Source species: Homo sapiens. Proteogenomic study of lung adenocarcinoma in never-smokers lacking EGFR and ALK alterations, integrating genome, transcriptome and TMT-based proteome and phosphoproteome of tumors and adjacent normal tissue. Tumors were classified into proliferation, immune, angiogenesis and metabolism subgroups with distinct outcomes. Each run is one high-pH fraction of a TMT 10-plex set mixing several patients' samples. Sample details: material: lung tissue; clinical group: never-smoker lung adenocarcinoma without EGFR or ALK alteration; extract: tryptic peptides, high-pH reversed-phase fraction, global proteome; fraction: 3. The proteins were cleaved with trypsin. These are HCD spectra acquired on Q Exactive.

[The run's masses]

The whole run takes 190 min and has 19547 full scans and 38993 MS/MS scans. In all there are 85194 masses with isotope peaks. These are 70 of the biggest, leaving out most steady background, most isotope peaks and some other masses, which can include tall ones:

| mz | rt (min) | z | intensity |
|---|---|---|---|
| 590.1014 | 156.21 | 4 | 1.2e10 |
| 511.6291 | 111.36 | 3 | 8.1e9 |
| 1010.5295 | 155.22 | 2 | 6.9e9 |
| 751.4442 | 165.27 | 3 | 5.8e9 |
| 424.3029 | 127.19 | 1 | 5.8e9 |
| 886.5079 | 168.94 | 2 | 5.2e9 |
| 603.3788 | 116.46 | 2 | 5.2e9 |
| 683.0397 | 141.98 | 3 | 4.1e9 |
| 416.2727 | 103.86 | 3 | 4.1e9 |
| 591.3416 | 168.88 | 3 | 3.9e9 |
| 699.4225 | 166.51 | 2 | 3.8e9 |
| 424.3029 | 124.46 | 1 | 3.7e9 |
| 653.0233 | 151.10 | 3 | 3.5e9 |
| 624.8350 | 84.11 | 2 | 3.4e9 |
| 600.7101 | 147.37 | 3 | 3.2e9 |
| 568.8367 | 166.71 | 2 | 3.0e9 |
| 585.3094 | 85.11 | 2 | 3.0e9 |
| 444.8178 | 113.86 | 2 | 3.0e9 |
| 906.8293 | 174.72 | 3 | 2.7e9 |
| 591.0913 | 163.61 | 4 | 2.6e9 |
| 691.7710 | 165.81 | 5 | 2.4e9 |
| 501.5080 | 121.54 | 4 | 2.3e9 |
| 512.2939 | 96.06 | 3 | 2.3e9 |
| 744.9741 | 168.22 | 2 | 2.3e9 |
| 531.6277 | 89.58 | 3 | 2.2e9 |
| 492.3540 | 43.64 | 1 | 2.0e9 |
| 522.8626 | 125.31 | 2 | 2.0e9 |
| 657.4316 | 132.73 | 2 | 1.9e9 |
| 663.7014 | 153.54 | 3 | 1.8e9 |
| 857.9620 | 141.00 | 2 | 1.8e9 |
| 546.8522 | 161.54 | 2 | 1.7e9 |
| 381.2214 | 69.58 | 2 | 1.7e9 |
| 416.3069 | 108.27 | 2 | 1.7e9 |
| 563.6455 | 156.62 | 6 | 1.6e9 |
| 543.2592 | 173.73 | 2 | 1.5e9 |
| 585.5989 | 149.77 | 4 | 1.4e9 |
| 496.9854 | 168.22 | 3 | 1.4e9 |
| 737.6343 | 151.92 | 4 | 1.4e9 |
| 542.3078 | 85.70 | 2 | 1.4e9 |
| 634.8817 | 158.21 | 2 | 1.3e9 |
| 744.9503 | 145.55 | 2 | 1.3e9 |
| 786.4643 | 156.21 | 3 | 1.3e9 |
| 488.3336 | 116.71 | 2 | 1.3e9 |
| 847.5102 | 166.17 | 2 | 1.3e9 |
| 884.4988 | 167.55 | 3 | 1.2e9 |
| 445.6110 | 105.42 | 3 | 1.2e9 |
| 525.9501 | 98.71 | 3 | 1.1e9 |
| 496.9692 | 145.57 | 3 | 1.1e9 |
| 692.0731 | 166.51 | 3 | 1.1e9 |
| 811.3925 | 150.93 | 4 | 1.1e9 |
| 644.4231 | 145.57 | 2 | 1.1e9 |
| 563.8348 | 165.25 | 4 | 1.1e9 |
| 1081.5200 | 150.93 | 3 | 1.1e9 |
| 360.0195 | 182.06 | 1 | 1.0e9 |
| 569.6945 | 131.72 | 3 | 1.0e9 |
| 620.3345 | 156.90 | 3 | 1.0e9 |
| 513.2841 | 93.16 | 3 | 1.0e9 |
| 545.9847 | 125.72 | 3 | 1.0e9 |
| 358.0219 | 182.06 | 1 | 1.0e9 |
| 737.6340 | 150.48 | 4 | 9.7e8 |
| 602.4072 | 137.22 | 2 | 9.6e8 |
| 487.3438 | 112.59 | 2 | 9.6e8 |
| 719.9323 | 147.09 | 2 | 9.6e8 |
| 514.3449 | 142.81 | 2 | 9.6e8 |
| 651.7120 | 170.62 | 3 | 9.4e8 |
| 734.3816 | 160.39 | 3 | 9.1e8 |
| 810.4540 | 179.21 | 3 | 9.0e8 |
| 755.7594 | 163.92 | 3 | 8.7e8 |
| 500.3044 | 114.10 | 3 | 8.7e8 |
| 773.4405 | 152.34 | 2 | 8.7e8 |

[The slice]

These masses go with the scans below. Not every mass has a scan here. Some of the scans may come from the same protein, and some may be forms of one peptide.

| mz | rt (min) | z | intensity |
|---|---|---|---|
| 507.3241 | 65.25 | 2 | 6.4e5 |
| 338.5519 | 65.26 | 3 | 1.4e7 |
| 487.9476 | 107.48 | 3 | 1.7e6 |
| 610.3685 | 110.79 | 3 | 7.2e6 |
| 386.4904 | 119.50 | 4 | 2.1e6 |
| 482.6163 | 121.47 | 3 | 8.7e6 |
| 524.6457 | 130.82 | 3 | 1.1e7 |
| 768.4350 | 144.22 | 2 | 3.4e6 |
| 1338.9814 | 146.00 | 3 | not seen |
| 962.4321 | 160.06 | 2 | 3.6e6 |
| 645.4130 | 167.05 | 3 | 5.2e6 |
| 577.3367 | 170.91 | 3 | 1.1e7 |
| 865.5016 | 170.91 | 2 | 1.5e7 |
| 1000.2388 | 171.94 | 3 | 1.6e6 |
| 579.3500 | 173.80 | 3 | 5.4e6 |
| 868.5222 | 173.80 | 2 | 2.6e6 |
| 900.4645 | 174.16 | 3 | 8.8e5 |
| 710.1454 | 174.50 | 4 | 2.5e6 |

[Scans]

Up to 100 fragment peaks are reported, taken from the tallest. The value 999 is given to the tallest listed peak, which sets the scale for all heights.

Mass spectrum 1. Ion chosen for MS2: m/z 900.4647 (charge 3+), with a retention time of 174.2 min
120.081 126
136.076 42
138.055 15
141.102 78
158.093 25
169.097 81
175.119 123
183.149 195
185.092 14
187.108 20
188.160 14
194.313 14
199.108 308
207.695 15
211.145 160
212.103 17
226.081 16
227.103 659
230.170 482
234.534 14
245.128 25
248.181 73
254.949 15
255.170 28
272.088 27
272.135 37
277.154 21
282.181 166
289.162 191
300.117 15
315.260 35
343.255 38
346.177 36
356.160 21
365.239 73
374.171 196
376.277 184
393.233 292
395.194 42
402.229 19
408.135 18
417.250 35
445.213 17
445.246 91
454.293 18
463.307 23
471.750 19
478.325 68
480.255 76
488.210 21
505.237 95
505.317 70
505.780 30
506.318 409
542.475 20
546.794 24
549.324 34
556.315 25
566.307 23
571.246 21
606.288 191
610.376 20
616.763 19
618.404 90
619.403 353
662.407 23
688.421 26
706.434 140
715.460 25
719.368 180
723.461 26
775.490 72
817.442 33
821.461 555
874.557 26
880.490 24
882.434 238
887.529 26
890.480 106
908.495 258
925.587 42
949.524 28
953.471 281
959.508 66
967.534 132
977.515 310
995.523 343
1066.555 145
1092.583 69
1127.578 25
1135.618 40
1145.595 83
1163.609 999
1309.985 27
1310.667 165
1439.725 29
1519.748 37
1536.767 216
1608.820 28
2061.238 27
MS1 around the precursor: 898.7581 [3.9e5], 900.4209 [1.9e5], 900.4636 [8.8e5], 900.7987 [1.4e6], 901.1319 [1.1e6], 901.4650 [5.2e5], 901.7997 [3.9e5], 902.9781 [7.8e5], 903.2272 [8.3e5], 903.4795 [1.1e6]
Matched peaks: 120.081 is imm. F, 136.076 is imm. Y, 141.102 is PA-CO internal, 158.093 is y1-NH3, 169.097 is PA internal, 175.119 is y1, 183.149 is PL-CO internal, 185.092 is SP internal, 199.108 is PE-CO internal, 211.145 is PL internal, 227.103 is PE internal, 230.170 is tag ion, 245.128 is FP internal, 272.135 is y2-NH3, 277.154 is YL internal, 282.181 is PLA internal, 289.162 is y2, 356.160 is PEF-H2O internal, 365.239 is a1, 374.171 is PEF internal, 393.233 is b1, 395.194 is PAPE internal, 445.246 is PLAY internal, 478.325 is a2, 488.210 is y4-NH3, 505.237 is y4, 506.318 is b2, 606.288 is y5, 619.403 is b3, 688.421 is b4-H2O, 706.434 is b4, 719.368 is y6, 821.461 is b5, 882.434 is y7, 890.480 is b6-H2O, 908.495 is b6, 953.471 is y8, 967.534 is a7, 977.515 is b7-H2O, 995.523 is b7, 1066.555 is y9, 1092.583 is b8, 1135.618 is a9, 1145.595 is b9-H2O, 1163.609 is b9, 1310.667 is y11, 1439.725 is y12, 1519.748 is y13-NH3, 1536.767 is b12
Proposed peptide: [TMT6plex]-YILSDSSPAPEFPLAYLTSENR (99%)
Source protein: Carnitine O-palmitoyltransferase 2, mitochondrial (CPT2, P23786)

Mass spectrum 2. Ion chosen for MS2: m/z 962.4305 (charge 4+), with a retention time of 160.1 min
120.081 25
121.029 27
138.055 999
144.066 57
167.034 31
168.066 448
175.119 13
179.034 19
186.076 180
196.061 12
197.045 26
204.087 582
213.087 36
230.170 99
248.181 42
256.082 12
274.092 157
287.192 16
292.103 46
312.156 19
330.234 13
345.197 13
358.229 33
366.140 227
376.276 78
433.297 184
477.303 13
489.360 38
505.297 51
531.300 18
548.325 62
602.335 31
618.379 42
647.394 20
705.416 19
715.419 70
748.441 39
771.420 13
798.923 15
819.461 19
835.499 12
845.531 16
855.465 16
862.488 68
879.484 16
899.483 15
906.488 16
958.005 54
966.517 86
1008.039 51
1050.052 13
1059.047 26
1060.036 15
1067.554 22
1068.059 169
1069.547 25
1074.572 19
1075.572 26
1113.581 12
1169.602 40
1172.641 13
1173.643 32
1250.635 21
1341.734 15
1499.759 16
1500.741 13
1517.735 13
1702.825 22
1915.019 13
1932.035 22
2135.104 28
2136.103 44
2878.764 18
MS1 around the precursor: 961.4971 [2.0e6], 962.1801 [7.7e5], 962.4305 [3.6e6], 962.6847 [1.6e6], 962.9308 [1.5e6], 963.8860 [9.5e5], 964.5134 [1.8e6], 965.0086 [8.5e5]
Matched peaks: 120.081 is imm. F, 138.055 is HexNAc fragment oxonium, 144.066 is HexNAc fragment oxonium, 168.066 is HexNAc-2H2O oxonium, 186.076 is HexNAc-H2O oxonium, 204.087 is HexNAc oxonium, 230.170 is tag ion, 274.092 is NeuAc-H2O oxonium, 287.192 is b1, 292.103 is NeuAc oxonium, 330.234 is a2, 358.229 is b2, 366.140 is HexHexNAc oxonium, 376.276 is y1, 433.297 is y2, 477.303 is a3, 505.297 is b3, 531.300 is y3-NH3, 548.325 is y3, 618.379 is b4, 647.394 is y4, 705.416 is b5, 748.441 is y5, 819.461 is b6, 879.484 is y6, 966.517 is b7, 1068.059 is Y1 2+, 1113.581 is y8, 1169.602 is Y2 2+, 1250.635 is Y3 2+, 1499.759 is b12, 1932.035 is Y0, 2135.104 is Y1, 2136.103 is Y1 M+1
Proposed peptide: [TMT6plex]-GAFISN[Glycan:HexNAc4Hex5NeuAc1]FSMTVDGK[TMT6plex] at M+1 (90%)
Source protein: Inter-alpha-trypsin inhibitor heavy chain H2 (ITIH2, P19823)

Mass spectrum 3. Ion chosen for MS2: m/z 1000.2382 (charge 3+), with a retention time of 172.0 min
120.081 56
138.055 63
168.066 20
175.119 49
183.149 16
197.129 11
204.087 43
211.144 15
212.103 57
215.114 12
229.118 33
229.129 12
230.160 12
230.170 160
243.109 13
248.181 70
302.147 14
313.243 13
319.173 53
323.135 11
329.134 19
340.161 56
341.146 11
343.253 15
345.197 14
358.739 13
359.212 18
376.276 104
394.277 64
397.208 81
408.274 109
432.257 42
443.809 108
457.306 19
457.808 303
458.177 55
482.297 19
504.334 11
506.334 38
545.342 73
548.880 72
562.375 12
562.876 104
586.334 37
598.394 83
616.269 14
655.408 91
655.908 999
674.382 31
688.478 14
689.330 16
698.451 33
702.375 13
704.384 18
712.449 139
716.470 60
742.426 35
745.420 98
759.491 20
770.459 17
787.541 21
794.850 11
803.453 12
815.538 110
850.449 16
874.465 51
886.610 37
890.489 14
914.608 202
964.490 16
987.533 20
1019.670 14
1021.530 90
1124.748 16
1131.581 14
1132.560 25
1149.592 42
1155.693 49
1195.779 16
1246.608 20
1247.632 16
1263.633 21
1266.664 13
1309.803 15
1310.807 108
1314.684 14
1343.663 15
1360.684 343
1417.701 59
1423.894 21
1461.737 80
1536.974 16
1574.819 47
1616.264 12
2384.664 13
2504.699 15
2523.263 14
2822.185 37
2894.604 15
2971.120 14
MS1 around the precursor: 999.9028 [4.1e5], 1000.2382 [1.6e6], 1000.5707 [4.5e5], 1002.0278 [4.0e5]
Matched peaks: 120.081 is imm. F, 175.119 is y1, 183.149 is PL-CO internal, 197.129 is VP internal, 211.144 is PL internal, 212.103 is PN internal, 215.114 is y2-NH3, 229.118 is DI internal, 230.170 is tag ion, 243.109 is NQ internal, 302.147 is y3-NH3, 319.173 is y3, 340.161 is PNQ internal, 358.739 is b2 2+, 359.212 is b1, 397.208 is PLAD internal, 408.274 is b3 2+, 432.257 is y4, 457.808 is b4 2+, 506.334 is b5 2+, 545.342 is y5, 562.876 is b6 2+, 598.394 is b7 2+, 616.269 is PNQFE internal, 655.908 is b8 2+, 674.382 is y6, 688.478 is a2, 712.449 is b9 2+, 716.470 is b2, 745.420 is y7, 787.541 is a3, 815.538 is b3, 874.465 is y8, 886.610 is a4, 914.608 is b4, 1021.530 is y9, 1124.748 is b6, 1131.581 is y10-H2O, 1132.560 is y10-NH3, 1149.592 is y10, 1195.779 is b7, 1246.608 is y11-NH3, 1263.633 is y11, 1310.807 is b8, 1343.663 is y12-NH3, 1360.684 is y12, 1423.894 is b9, 1461.737 is y13, 1536.974 is b10, 1574.819 is y14
Proposed peptide: [TMT6plex]-EK[TMT6plex]VVPLADIITPNQFEAELLSGR at M+1 (99%)
Source protein: Pyridoxal kinase (PDXK, O00764)

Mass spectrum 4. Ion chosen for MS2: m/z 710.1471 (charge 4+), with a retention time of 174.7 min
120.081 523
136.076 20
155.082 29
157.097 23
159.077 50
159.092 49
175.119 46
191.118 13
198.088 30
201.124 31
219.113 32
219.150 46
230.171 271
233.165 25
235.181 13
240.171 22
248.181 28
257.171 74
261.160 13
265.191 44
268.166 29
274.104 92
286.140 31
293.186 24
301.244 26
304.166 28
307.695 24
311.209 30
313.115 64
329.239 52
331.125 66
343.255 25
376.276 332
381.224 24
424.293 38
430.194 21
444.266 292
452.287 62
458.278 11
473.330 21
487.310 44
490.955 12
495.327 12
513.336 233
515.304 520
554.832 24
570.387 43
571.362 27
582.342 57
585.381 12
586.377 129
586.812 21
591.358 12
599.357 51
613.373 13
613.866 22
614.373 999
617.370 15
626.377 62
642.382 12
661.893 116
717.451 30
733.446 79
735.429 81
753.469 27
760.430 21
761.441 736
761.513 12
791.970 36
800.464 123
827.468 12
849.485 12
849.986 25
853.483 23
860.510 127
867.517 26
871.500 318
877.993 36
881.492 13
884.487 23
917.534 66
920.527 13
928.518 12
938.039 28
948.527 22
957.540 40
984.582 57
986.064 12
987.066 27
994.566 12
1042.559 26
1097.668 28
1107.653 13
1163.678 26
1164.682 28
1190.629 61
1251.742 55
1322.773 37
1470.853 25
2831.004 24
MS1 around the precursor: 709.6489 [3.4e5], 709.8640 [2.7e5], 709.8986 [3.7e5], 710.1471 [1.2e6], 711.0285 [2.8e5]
Matched peaks: 120.081 is imm. F, 157.097 is VG internal, 159.077 is GT internal, 159.092 is imm. W, 191.118 is FA-CO internal, 219.113 is FA internal, 230.171 is tag ion, 233.165 is LF-CO internal, 257.171 is y2 2+, 261.160 is LF internal, 274.104 is TGD internal, 286.140 is DAV internal, 301.244 is a1, 304.166 is FVG internal, 307.695 is y3 2+, 329.239 is b1, 331.125 is GTGD internal, 376.276 is y1, 444.266 is b2, 487.310 is a3, 495.327 is y2-H2O, 513.336 is y2, 515.304 is b3, 586.377 is a4, 614.373 is b4, 733.446 is a5, 761.441 is b5, 800.464 is y4, 853.483 is y5-H2O, 860.510 is b6, 871.500 is y5, 917.534 is b7, 984.582 is y6, 1097.668 is y7, 1190.629 is b10, 1251.742 is y9-CH4SO, 1322.773 is y10-CH4SO
Proposed peptide: [TMT6plex]-VDAVFVGTGDLFAAM[Oxidation]LLAWTHK[TMT6plex] at M+1 (90%)
Source protein: Pyridoxal kinase (PDXK, O00764)

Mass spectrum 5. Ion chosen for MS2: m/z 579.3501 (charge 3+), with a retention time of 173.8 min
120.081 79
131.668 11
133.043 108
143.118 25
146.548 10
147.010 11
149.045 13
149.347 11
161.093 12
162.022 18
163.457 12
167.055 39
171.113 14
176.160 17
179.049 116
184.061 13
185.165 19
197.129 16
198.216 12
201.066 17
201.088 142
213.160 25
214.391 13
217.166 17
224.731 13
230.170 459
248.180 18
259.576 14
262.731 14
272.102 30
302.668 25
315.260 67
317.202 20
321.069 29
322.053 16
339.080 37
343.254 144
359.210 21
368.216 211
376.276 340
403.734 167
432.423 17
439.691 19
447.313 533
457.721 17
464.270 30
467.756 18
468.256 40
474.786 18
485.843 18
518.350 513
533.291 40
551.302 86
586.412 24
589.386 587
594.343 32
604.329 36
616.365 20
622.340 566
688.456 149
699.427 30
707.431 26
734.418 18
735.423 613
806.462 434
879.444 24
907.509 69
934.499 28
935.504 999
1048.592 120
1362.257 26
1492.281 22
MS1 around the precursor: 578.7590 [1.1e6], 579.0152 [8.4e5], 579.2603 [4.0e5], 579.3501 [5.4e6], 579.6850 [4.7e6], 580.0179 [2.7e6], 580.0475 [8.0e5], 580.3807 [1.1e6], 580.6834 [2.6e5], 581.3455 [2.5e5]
Matched peaks: 120.081 is imm. F, 143.118 is VA-CO internal, 171.113 is VA internal, 185.165 is LV-CO internal, 201.088 is AE internal, 213.160 is LV internal, 230.170 is tag ion, 317.202 is b1, 376.276 is y1, 447.313 is y2, 464.270 is b2, 518.350 is y3, 533.291 is b3-H2O, 551.302 is b3, 589.386 is y4, 594.343 is a4, 604.329 is b4-H2O, 622.340 is b4, 688.456 is y5, 707.431 is a5, 735.423 is b5, 806.462 is b6, 907.509 is a7, 935.504 is b7, 1048.592 is b8
Proposed peptide: [TMT6plex]-SFSALAELVAAAK[TMT6plex] (99%)
Source protein: Conserved oligomeric Golgi complex subunit 2 (COG2, Q14746)

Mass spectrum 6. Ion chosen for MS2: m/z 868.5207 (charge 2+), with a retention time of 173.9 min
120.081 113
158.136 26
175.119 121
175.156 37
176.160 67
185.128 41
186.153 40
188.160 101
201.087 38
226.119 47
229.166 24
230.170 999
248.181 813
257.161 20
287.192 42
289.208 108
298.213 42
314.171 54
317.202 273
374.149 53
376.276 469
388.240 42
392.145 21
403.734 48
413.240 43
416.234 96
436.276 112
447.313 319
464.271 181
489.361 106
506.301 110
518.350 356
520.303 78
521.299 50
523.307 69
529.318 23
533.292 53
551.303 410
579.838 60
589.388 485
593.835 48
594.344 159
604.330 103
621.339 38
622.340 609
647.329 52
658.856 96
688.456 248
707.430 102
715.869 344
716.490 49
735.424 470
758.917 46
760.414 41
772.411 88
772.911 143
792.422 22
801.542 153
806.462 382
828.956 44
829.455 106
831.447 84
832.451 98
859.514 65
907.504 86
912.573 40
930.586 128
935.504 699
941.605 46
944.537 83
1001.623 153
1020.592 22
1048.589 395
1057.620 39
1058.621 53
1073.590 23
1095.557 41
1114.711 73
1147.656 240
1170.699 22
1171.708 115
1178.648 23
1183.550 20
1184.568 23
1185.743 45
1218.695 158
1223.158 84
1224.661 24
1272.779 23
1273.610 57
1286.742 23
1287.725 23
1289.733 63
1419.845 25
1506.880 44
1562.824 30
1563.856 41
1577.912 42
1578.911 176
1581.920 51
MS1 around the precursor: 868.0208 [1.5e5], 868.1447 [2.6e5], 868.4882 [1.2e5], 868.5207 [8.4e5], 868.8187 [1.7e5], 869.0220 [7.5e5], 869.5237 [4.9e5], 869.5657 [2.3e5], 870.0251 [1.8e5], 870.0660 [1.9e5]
Same neutral mass as scan 5, at another charge and at about the same time. Recurring here: scan 5's b6, b7, b8, y1, y2, y3, y4 and y5.
Matched peaks: 120.081 is imm. F, 185.128 is AL internal, 201.087 is AE internal, 230.170 is tag ion, 289.208 is a1, 314.171 is LAE internal, 317.202 is b1, 376.276 is y1, 413.240 is AELV internal, 436.276 is a2, 447.313 is y2, 464.271 is b2, 518.350 is y3, 523.307 is a3, 533.292 is b3-H2O, 551.303 is b3, 589.388 is y4, 594.344 is a4, 604.330 is b4-H2O, 622.340 is b4, 688.456 is y5, 707.430 is a5, 735.424 is b5, 801.542 is y6, 806.462 is b6, 859.514 is p-H2O 2+, 907.504 is a7, 912.573 is y7-H2O, 930.586 is y7, 935.504 is b7, 1001.623 is y8, 1020.592 is a8, 1048.589 is b8, 1114.711 is y9, 1147.656 is b9, 1185.743 is y10, 1218.695 is b10, 1272.779 is y11, 1289.733 is b11, 1419.845 is y12
Proposed peptide: [TMT6plex]-SFSALAELVAAAK[TMT6plex] (99%)
Source protein: Conserved oligomeric Golgi complex subunit 2 (COG2, Q14746)

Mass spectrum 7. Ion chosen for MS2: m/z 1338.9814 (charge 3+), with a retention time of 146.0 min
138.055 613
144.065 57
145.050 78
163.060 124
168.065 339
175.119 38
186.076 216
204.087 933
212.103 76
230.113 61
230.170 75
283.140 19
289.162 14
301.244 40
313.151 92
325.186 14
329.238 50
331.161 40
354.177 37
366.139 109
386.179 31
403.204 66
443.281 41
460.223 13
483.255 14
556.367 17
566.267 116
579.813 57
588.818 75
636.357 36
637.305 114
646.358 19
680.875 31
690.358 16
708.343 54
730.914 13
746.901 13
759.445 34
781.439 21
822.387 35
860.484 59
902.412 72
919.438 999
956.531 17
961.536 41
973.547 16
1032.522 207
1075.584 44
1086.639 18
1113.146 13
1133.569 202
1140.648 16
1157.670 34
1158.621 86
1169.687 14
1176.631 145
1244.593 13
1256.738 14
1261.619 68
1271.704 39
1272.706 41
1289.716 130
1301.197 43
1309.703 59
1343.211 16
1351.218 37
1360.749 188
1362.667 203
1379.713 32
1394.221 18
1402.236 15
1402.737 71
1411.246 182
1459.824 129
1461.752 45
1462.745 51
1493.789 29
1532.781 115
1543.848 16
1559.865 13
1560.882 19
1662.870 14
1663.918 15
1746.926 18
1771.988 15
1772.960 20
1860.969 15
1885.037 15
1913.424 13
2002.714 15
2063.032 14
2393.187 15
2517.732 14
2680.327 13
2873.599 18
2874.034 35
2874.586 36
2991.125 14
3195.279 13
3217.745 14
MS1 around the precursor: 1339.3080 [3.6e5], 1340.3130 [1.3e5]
Matched peaks: no assignments
Proposed peptide: unknown

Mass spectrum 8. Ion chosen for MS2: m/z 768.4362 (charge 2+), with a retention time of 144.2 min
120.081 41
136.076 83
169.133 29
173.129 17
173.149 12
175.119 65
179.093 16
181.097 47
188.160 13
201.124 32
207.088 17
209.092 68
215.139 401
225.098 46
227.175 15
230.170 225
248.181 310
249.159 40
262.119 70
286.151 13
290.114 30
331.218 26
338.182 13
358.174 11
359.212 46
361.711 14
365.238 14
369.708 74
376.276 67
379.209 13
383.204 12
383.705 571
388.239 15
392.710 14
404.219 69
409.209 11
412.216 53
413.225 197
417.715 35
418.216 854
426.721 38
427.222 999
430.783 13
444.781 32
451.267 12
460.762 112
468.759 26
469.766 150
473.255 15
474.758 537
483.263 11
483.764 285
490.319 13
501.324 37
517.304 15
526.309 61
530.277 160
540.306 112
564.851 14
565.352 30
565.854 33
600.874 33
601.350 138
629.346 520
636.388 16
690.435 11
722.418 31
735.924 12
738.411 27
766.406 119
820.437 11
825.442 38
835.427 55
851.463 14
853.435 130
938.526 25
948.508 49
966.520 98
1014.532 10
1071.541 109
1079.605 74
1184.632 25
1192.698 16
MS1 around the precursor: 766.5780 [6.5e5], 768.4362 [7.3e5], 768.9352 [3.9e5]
Matched peaks: 173.129 is SL-CO internal, 201.124 is SL internal, 207.088 is HS-H2O internal, 215.139 is y2, 225.098 is HS internal, 227.175 is LI internal, 230.170 is tag ion, 331.218 is a1, 338.182 is HSL internal, 359.212 is b1, 418.216 is b6-H2O 2+, 427.222 is b6 2+, 451.267 is HSLI internal, 473.255 is b2, 474.758 is b7-H2O 2+, 483.764 is b7 2+, 530.277 is b3, 540.306 is b8 2+, 601.350 is a4, 629.346 is b4, 738.411 is a5, 766.406 is b5, 825.442 is a6, 835.427 is b6-H2O, 853.435 is b6, 938.526 is a7, 948.508 is b7-H2O, 966.520 is b7, 1079.605 is b8, 1192.698 is b9
Proposed peptide: [TMT6plex]-ENGVHSLIIEPV (99%)
Source protein: Palladin (PALLD, Q8WX93)

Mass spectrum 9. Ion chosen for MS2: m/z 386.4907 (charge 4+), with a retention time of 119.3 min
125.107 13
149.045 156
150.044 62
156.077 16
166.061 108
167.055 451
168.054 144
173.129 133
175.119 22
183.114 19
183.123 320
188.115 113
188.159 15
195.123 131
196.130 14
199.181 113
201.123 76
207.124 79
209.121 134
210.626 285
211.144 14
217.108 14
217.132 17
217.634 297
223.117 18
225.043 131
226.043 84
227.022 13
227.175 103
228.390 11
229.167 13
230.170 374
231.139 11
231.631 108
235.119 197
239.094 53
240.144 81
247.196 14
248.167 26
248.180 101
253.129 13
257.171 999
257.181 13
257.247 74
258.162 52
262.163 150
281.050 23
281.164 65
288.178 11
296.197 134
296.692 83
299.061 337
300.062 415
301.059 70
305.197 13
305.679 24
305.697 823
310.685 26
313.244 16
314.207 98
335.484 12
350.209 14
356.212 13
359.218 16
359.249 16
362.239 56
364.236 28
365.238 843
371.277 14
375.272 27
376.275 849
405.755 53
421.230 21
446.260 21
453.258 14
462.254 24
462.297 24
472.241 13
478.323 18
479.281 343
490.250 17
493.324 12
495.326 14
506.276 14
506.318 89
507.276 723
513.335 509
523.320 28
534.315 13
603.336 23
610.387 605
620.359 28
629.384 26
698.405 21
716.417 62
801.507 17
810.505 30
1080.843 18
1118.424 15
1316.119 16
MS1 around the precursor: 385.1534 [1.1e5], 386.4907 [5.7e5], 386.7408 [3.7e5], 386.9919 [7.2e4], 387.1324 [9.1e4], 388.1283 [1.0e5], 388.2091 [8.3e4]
Matched peaks: 173.129 is LS-CO internal, 183.114 is LS-H2O internal, 199.181 is LL-CO internal, 201.123 is LS internal, 207.124 is PH-CO internal, 211.144 is LP internal, 227.175 is LL internal, 230.170 is tag ion, 235.119 is PH internal, 257.171 is y2 2+, 296.197 is LLS-H2O internal, 305.697 is y3 2+, 314.207 is LLS internal, 359.249 is y1-NH3, 362.239 is y4 2+, 376.275 is y1, 405.755 is y5 2+, 462.297 is y6 2+, 479.281 is a2, 490.250 is b2-NH3, 495.326 is y2-H2O, 507.276 is b2, 513.335 is y2, 603.336 is b3-NH3, 610.387 is y3, 620.359 is b3, 716.417 is b4-NH3, 810.505 is y5
Proposed peptide: [TMT6plex]-NYLLSLPHK[TMT6plex] (99%)
Source protein: Mitogen-activated protein kinase 1 (MAPK1, P28482)

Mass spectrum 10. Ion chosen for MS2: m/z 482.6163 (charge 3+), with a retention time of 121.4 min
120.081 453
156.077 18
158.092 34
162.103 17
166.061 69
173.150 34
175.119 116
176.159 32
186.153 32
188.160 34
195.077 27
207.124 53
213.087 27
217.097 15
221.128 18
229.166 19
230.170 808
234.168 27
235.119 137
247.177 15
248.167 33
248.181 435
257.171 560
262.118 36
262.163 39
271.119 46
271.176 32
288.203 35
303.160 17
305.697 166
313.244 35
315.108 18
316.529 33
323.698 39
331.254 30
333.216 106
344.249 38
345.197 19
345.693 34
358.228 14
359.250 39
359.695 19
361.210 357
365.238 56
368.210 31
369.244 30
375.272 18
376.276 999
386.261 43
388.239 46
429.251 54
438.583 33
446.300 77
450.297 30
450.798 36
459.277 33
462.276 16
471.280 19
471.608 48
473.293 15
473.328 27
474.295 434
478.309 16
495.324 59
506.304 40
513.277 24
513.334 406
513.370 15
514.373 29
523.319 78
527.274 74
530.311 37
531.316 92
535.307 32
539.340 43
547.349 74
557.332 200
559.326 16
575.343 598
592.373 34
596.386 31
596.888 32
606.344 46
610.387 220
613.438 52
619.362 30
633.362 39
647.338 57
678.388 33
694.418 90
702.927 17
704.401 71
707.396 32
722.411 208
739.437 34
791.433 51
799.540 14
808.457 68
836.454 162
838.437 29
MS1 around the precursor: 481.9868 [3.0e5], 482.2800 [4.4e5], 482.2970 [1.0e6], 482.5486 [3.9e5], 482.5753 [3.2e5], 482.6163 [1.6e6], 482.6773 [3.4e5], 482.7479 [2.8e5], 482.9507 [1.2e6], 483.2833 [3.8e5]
Matched peaks: 120.081 is imm. F, 207.124 is PH-CO internal, 230.170 is tag ion, 235.119 is PH internal, 257.171 is y2 2+, 262.118 is FN internal, 305.697 is y3 2+, 333.216 is a1, 359.250 is y1-NH3, 361.210 is b1, 376.276 is y1, 446.300 is a2, 474.295 is b2, 495.324 is y2-H2O, 513.334 is y2, 527.274 is b7-NH3 2+, 547.349 is a3, 557.332 is b3-H2O, 575.343 is b3, 592.373 is y3-H2O, 610.387 is y3, 694.418 is a4, 704.401 is b4-H2O, 707.396 is y4-NH3, 722.411 is b4, 808.457 is a5, 836.454 is b5
Proposed peptide: [TMT6plex]-MLTFNPHK[TMT6plex] (99%)
Source protein: Mitogen-activated protein kinase 1 (MAPK1, P28482) (or a close relative)

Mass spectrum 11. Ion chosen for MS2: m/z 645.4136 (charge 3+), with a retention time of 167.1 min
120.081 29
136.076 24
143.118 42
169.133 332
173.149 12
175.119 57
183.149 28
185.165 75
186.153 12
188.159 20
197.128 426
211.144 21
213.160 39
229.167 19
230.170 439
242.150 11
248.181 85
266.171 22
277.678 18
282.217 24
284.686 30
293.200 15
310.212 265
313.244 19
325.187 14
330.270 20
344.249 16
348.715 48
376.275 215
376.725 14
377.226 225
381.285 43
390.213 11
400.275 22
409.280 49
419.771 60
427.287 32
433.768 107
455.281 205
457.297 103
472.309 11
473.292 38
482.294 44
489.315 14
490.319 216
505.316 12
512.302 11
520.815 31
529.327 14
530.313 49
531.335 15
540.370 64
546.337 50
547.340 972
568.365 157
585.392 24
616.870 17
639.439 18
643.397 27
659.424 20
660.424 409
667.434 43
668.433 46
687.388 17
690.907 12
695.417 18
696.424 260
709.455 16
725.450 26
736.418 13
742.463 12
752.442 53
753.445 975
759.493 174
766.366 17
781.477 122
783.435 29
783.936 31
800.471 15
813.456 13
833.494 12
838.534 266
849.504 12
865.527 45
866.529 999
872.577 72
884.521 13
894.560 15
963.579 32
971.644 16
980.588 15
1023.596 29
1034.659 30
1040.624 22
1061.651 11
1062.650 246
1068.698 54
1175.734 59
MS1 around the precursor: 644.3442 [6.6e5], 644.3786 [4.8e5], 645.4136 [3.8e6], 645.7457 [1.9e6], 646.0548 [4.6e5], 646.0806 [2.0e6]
Matched peaks: 169.133 is PV-CO internal, 183.149 is IP-CO internal, 185.165 is VL-CO internal, 197.128 is PV internal, 211.144 is IP internal, 213.160 is VL internal, 230.170 is tag ion, 242.150 is QL internal, 310.212 is IPV internal, 376.275 is y1, 409.280 is PVLV internal, 427.287 is a2, 455.281 is b2, 472.309 is y2-H2O, 473.292 is y2-NH3, 490.319 is y2, 529.327 is y3-H2O, 530.313 is y3-NH3, 540.370 is a3, 547.340 is y3, 568.365 is b3, 643.397 is y4-NH3, 660.424 is y4, 668.433 is a4, 696.424 is b4, 725.450 is a5, 736.418 is b5-NH3, 742.463 is y5-NH3, 753.445 is b5, 759.493 is y5, 838.534 is a6, 849.504 is b6-NH3, 866.529 is b6, 872.577 is y6, 963.579 is b7, 971.644 is y7, 1034.659 is a8, 1062.650 is b8, 1068.698 is y8, 1175.734 is b9
Proposed peptide: [TMT6plex]-PQLQGIPVLVLGNK[TMT6plex] (99%)
Source protein: ADP-ribosylation factor-like protein 8A (ARL8A, Q96BM9) (or a close relative)

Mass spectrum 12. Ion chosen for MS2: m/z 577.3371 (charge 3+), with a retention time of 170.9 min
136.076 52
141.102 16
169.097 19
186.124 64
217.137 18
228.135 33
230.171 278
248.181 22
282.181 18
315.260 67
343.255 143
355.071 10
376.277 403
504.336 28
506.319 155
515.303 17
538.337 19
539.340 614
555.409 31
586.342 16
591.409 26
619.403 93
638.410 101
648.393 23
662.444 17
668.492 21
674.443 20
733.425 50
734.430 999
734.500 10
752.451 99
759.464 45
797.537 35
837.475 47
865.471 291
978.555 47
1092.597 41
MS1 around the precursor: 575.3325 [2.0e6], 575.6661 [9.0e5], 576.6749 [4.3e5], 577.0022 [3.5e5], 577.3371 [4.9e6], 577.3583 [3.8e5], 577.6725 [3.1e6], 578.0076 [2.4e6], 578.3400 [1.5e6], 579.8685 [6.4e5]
Matched peaks: 136.076 is imm. Y, 228.135 is LN internal, 230.171 is tag ion, 315.260 is a1, 343.255 is b1, 376.277 is y1, 506.319 is b2, 539.340 is y2, 591.409 is a3, 619.403 is b3, 638.410 is y3, 734.430 is b4, 752.451 is y4, 837.475 is a5, 865.471 is b5, 978.555 is b6, 1092.597 is b7
Proposed peptide: [TMT6plex]-IYLDMLNVYK[TMT6plex] (99%)
Source protein: Exportin-1 (XPO1, O14980)

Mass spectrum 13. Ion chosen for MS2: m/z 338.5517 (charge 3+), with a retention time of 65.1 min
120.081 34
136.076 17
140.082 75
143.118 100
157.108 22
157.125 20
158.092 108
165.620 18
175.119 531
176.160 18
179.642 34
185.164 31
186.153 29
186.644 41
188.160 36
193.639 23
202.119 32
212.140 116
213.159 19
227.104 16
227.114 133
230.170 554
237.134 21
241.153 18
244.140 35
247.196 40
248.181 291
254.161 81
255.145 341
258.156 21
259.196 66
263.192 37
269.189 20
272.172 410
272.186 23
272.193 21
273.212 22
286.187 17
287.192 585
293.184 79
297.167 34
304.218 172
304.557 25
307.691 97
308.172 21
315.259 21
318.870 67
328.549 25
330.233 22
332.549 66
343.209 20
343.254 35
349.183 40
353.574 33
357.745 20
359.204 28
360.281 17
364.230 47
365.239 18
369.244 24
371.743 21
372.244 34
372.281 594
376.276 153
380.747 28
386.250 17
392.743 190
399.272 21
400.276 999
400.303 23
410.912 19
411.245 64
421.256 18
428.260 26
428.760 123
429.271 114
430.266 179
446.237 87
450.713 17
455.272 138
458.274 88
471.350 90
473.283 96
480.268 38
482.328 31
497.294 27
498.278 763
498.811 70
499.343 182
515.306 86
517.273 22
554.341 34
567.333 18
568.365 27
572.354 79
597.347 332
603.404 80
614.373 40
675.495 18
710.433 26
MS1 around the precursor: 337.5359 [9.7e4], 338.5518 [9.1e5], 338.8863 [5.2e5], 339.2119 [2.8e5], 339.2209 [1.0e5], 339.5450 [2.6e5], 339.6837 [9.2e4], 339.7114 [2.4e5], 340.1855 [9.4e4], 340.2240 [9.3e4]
Matched peaks: 157.108 is y1-H2O, 158.092 is y1-NH3, 175.119 is y1, 185.164 is IV-CO internal, 213.159 is IV internal, 230.170 is tag ion, 244.140 is SR internal, 254.161 is y2-H2O, 255.145 is y2-NH3, 258.156 is y4 2+, 259.196 is a1, 272.172 is y2, 287.192 is b1, 307.691 is y5 2+, 332.549 is p-H2O 3+, 343.209 is VSR internal, 364.230 is y6 2+, 371.743 is b5 2+, 372.281 is a2, 400.276 is b2, 411.245 is y3-NH3, 471.350 is a3, 497.294 is y4-H2O, 498.278 is y4-NH3, 499.343 is b3, 515.306 is y4, 568.365 is b4-H2O, 597.347 is y5-NH3, 614.373 is y5, 710.433 is y6-NH3
Proposed peptide: [TMT6plex]-GIVSRPR (95%)
Source protein: Uridine 5'-monophosphate synthase (UMPS, P11172)

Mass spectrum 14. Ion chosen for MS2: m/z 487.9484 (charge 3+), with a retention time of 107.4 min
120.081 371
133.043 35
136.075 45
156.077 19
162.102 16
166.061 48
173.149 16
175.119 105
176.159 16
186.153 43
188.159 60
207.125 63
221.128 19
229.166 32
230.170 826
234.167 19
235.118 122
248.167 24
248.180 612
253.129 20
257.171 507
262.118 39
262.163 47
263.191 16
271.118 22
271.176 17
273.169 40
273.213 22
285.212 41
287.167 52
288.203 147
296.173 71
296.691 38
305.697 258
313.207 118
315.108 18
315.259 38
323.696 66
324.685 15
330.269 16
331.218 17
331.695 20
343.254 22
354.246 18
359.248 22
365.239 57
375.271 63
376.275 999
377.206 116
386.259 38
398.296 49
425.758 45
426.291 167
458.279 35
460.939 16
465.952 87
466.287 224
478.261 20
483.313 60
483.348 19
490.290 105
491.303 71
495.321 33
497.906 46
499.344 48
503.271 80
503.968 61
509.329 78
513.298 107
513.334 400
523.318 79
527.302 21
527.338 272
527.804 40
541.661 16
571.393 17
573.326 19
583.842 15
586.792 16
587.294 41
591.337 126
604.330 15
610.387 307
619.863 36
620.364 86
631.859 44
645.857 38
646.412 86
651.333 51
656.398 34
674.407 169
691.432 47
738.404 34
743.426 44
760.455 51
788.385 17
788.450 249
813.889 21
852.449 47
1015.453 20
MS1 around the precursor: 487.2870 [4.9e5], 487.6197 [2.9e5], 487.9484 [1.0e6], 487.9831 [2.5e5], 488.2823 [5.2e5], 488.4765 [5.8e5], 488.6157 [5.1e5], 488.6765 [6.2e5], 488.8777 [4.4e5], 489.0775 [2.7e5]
Against scan 10, this peptide measures about 16.00 Da heavier. Recurring here: that scan's y1, y2, y2 2+, y3 and y3 2+. Moved by the same mass: scan 10's b1 to 377.206, b2 to 490.290, b3 to 591.337, b4 to 738.404, b5 to 852.449.
Matched peaks: 120.081 is imm. F, 230.170 is tag ion, 257.171 is y2 2+, 305.697 is y3 2+, 359.248 is y1-NH3, 376.275 is y1, 377.206 is b1, 426.291 is b2-CH4SO, 478.261 is y6-NH3 2+, 490.290 is b2, 495.321 is y2-H2O, 513.334 is y2, 527.338 is b3-CH4SO, 573.326 is b3-H2O, 591.337 is b3, 610.387 is y3, 674.407 is b4-CH4SO, 738.404 is b4, 788.450 is b5-CH4SO, 852.449 is b5
Proposed peptide: [TMT6plex]-M[Oxidation]LTFNPHK[TMT6plex] (99%)
Source protein: Mitogen-activated protein kinase 1 (MAPK1, P28482) (or a close relative)

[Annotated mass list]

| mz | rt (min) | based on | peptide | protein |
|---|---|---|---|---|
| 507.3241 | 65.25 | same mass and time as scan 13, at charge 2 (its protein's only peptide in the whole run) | [TMT6plex]-GIVSRPR | UMPS (rests on one peptide) |
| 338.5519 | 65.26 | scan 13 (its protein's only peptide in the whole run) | [TMT6plex]-GIVSRPR | UMPS (rests on one peptide) |
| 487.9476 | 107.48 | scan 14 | [TMT6plex]-M[Oxidation]LTFNPHK[TMT6plex] | MAPK1 (or a close relative) |
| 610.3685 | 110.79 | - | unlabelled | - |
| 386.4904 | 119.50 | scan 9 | [TMT6plex]-NYLLSLPHK[TMT6plex] | MAPK1 |
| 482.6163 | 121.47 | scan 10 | [TMT6plex]-MLTFNPHK[TMT6plex] | MAPK1 (or a close relative) |
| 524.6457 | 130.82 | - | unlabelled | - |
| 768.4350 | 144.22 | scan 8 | [TMT6plex]-ENGVHSLIIEPV | PALLD |
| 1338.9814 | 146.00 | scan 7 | unlabelled | - |
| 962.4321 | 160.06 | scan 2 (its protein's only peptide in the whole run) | [TMT6plex]-GAFISN[Glycan:HexNAc4Hex5NeuAc1]FSMTVDGK[TMT6plex] at M+1 | ITIH2 (rests on one peptide) |
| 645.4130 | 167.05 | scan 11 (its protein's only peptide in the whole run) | [TMT6plex]-PQLQGIPVLVLGNK[TMT6plex] | ARL8A (or a close relative) (rests on one peptide) |
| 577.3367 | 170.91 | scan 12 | [TMT6plex]-IYLDMLNVYK[TMT6plex] | XPO1 |
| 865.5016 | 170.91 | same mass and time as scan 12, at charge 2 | [TMT6plex]-IYLDMLNVYK[TMT6plex] | XPO1 |
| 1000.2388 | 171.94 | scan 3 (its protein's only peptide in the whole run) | [TMT6plex]-EK[TMT6plex]VVPLADIITPNQFEAELLSGR at M+1 | PDXK (rests on one peptide) |
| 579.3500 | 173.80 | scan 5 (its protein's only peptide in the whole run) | [TMT6plex]-SFSALAELVAAAK[TMT6plex] | COG2 (rests on one peptide) |
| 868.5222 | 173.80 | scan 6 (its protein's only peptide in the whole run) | [TMT6plex]-SFSALAELVAAAK[TMT6plex] | COG2 (rests on one peptide) |
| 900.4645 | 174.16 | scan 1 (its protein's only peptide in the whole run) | [TMT6plex]-YILSDSSPAPEFPLAYLTSENR | CPT2 (rests on one peptide) |
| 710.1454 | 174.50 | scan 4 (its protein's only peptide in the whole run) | [TMT6plex]-VDAVFVGTGDLFAAM[Oxidation]LLAWTHK[TMT6plex] at M+1 | PDXK (rests on one peptide) |

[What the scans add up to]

- Scans 3 and 4: 2 peptides of Pyridoxal kinase (PDXK, O00764). These scans cover residues 138-160 and 226-247 of its 312 residues.
- Scans 9, 10 and 14: 2 peptides of Mitogen-activated protein kinase 1 (MAPK1, P28482). These scans cover residues 262-270 and 293-300 of its 360 residues. 1 of the peptides could also come from a close relative.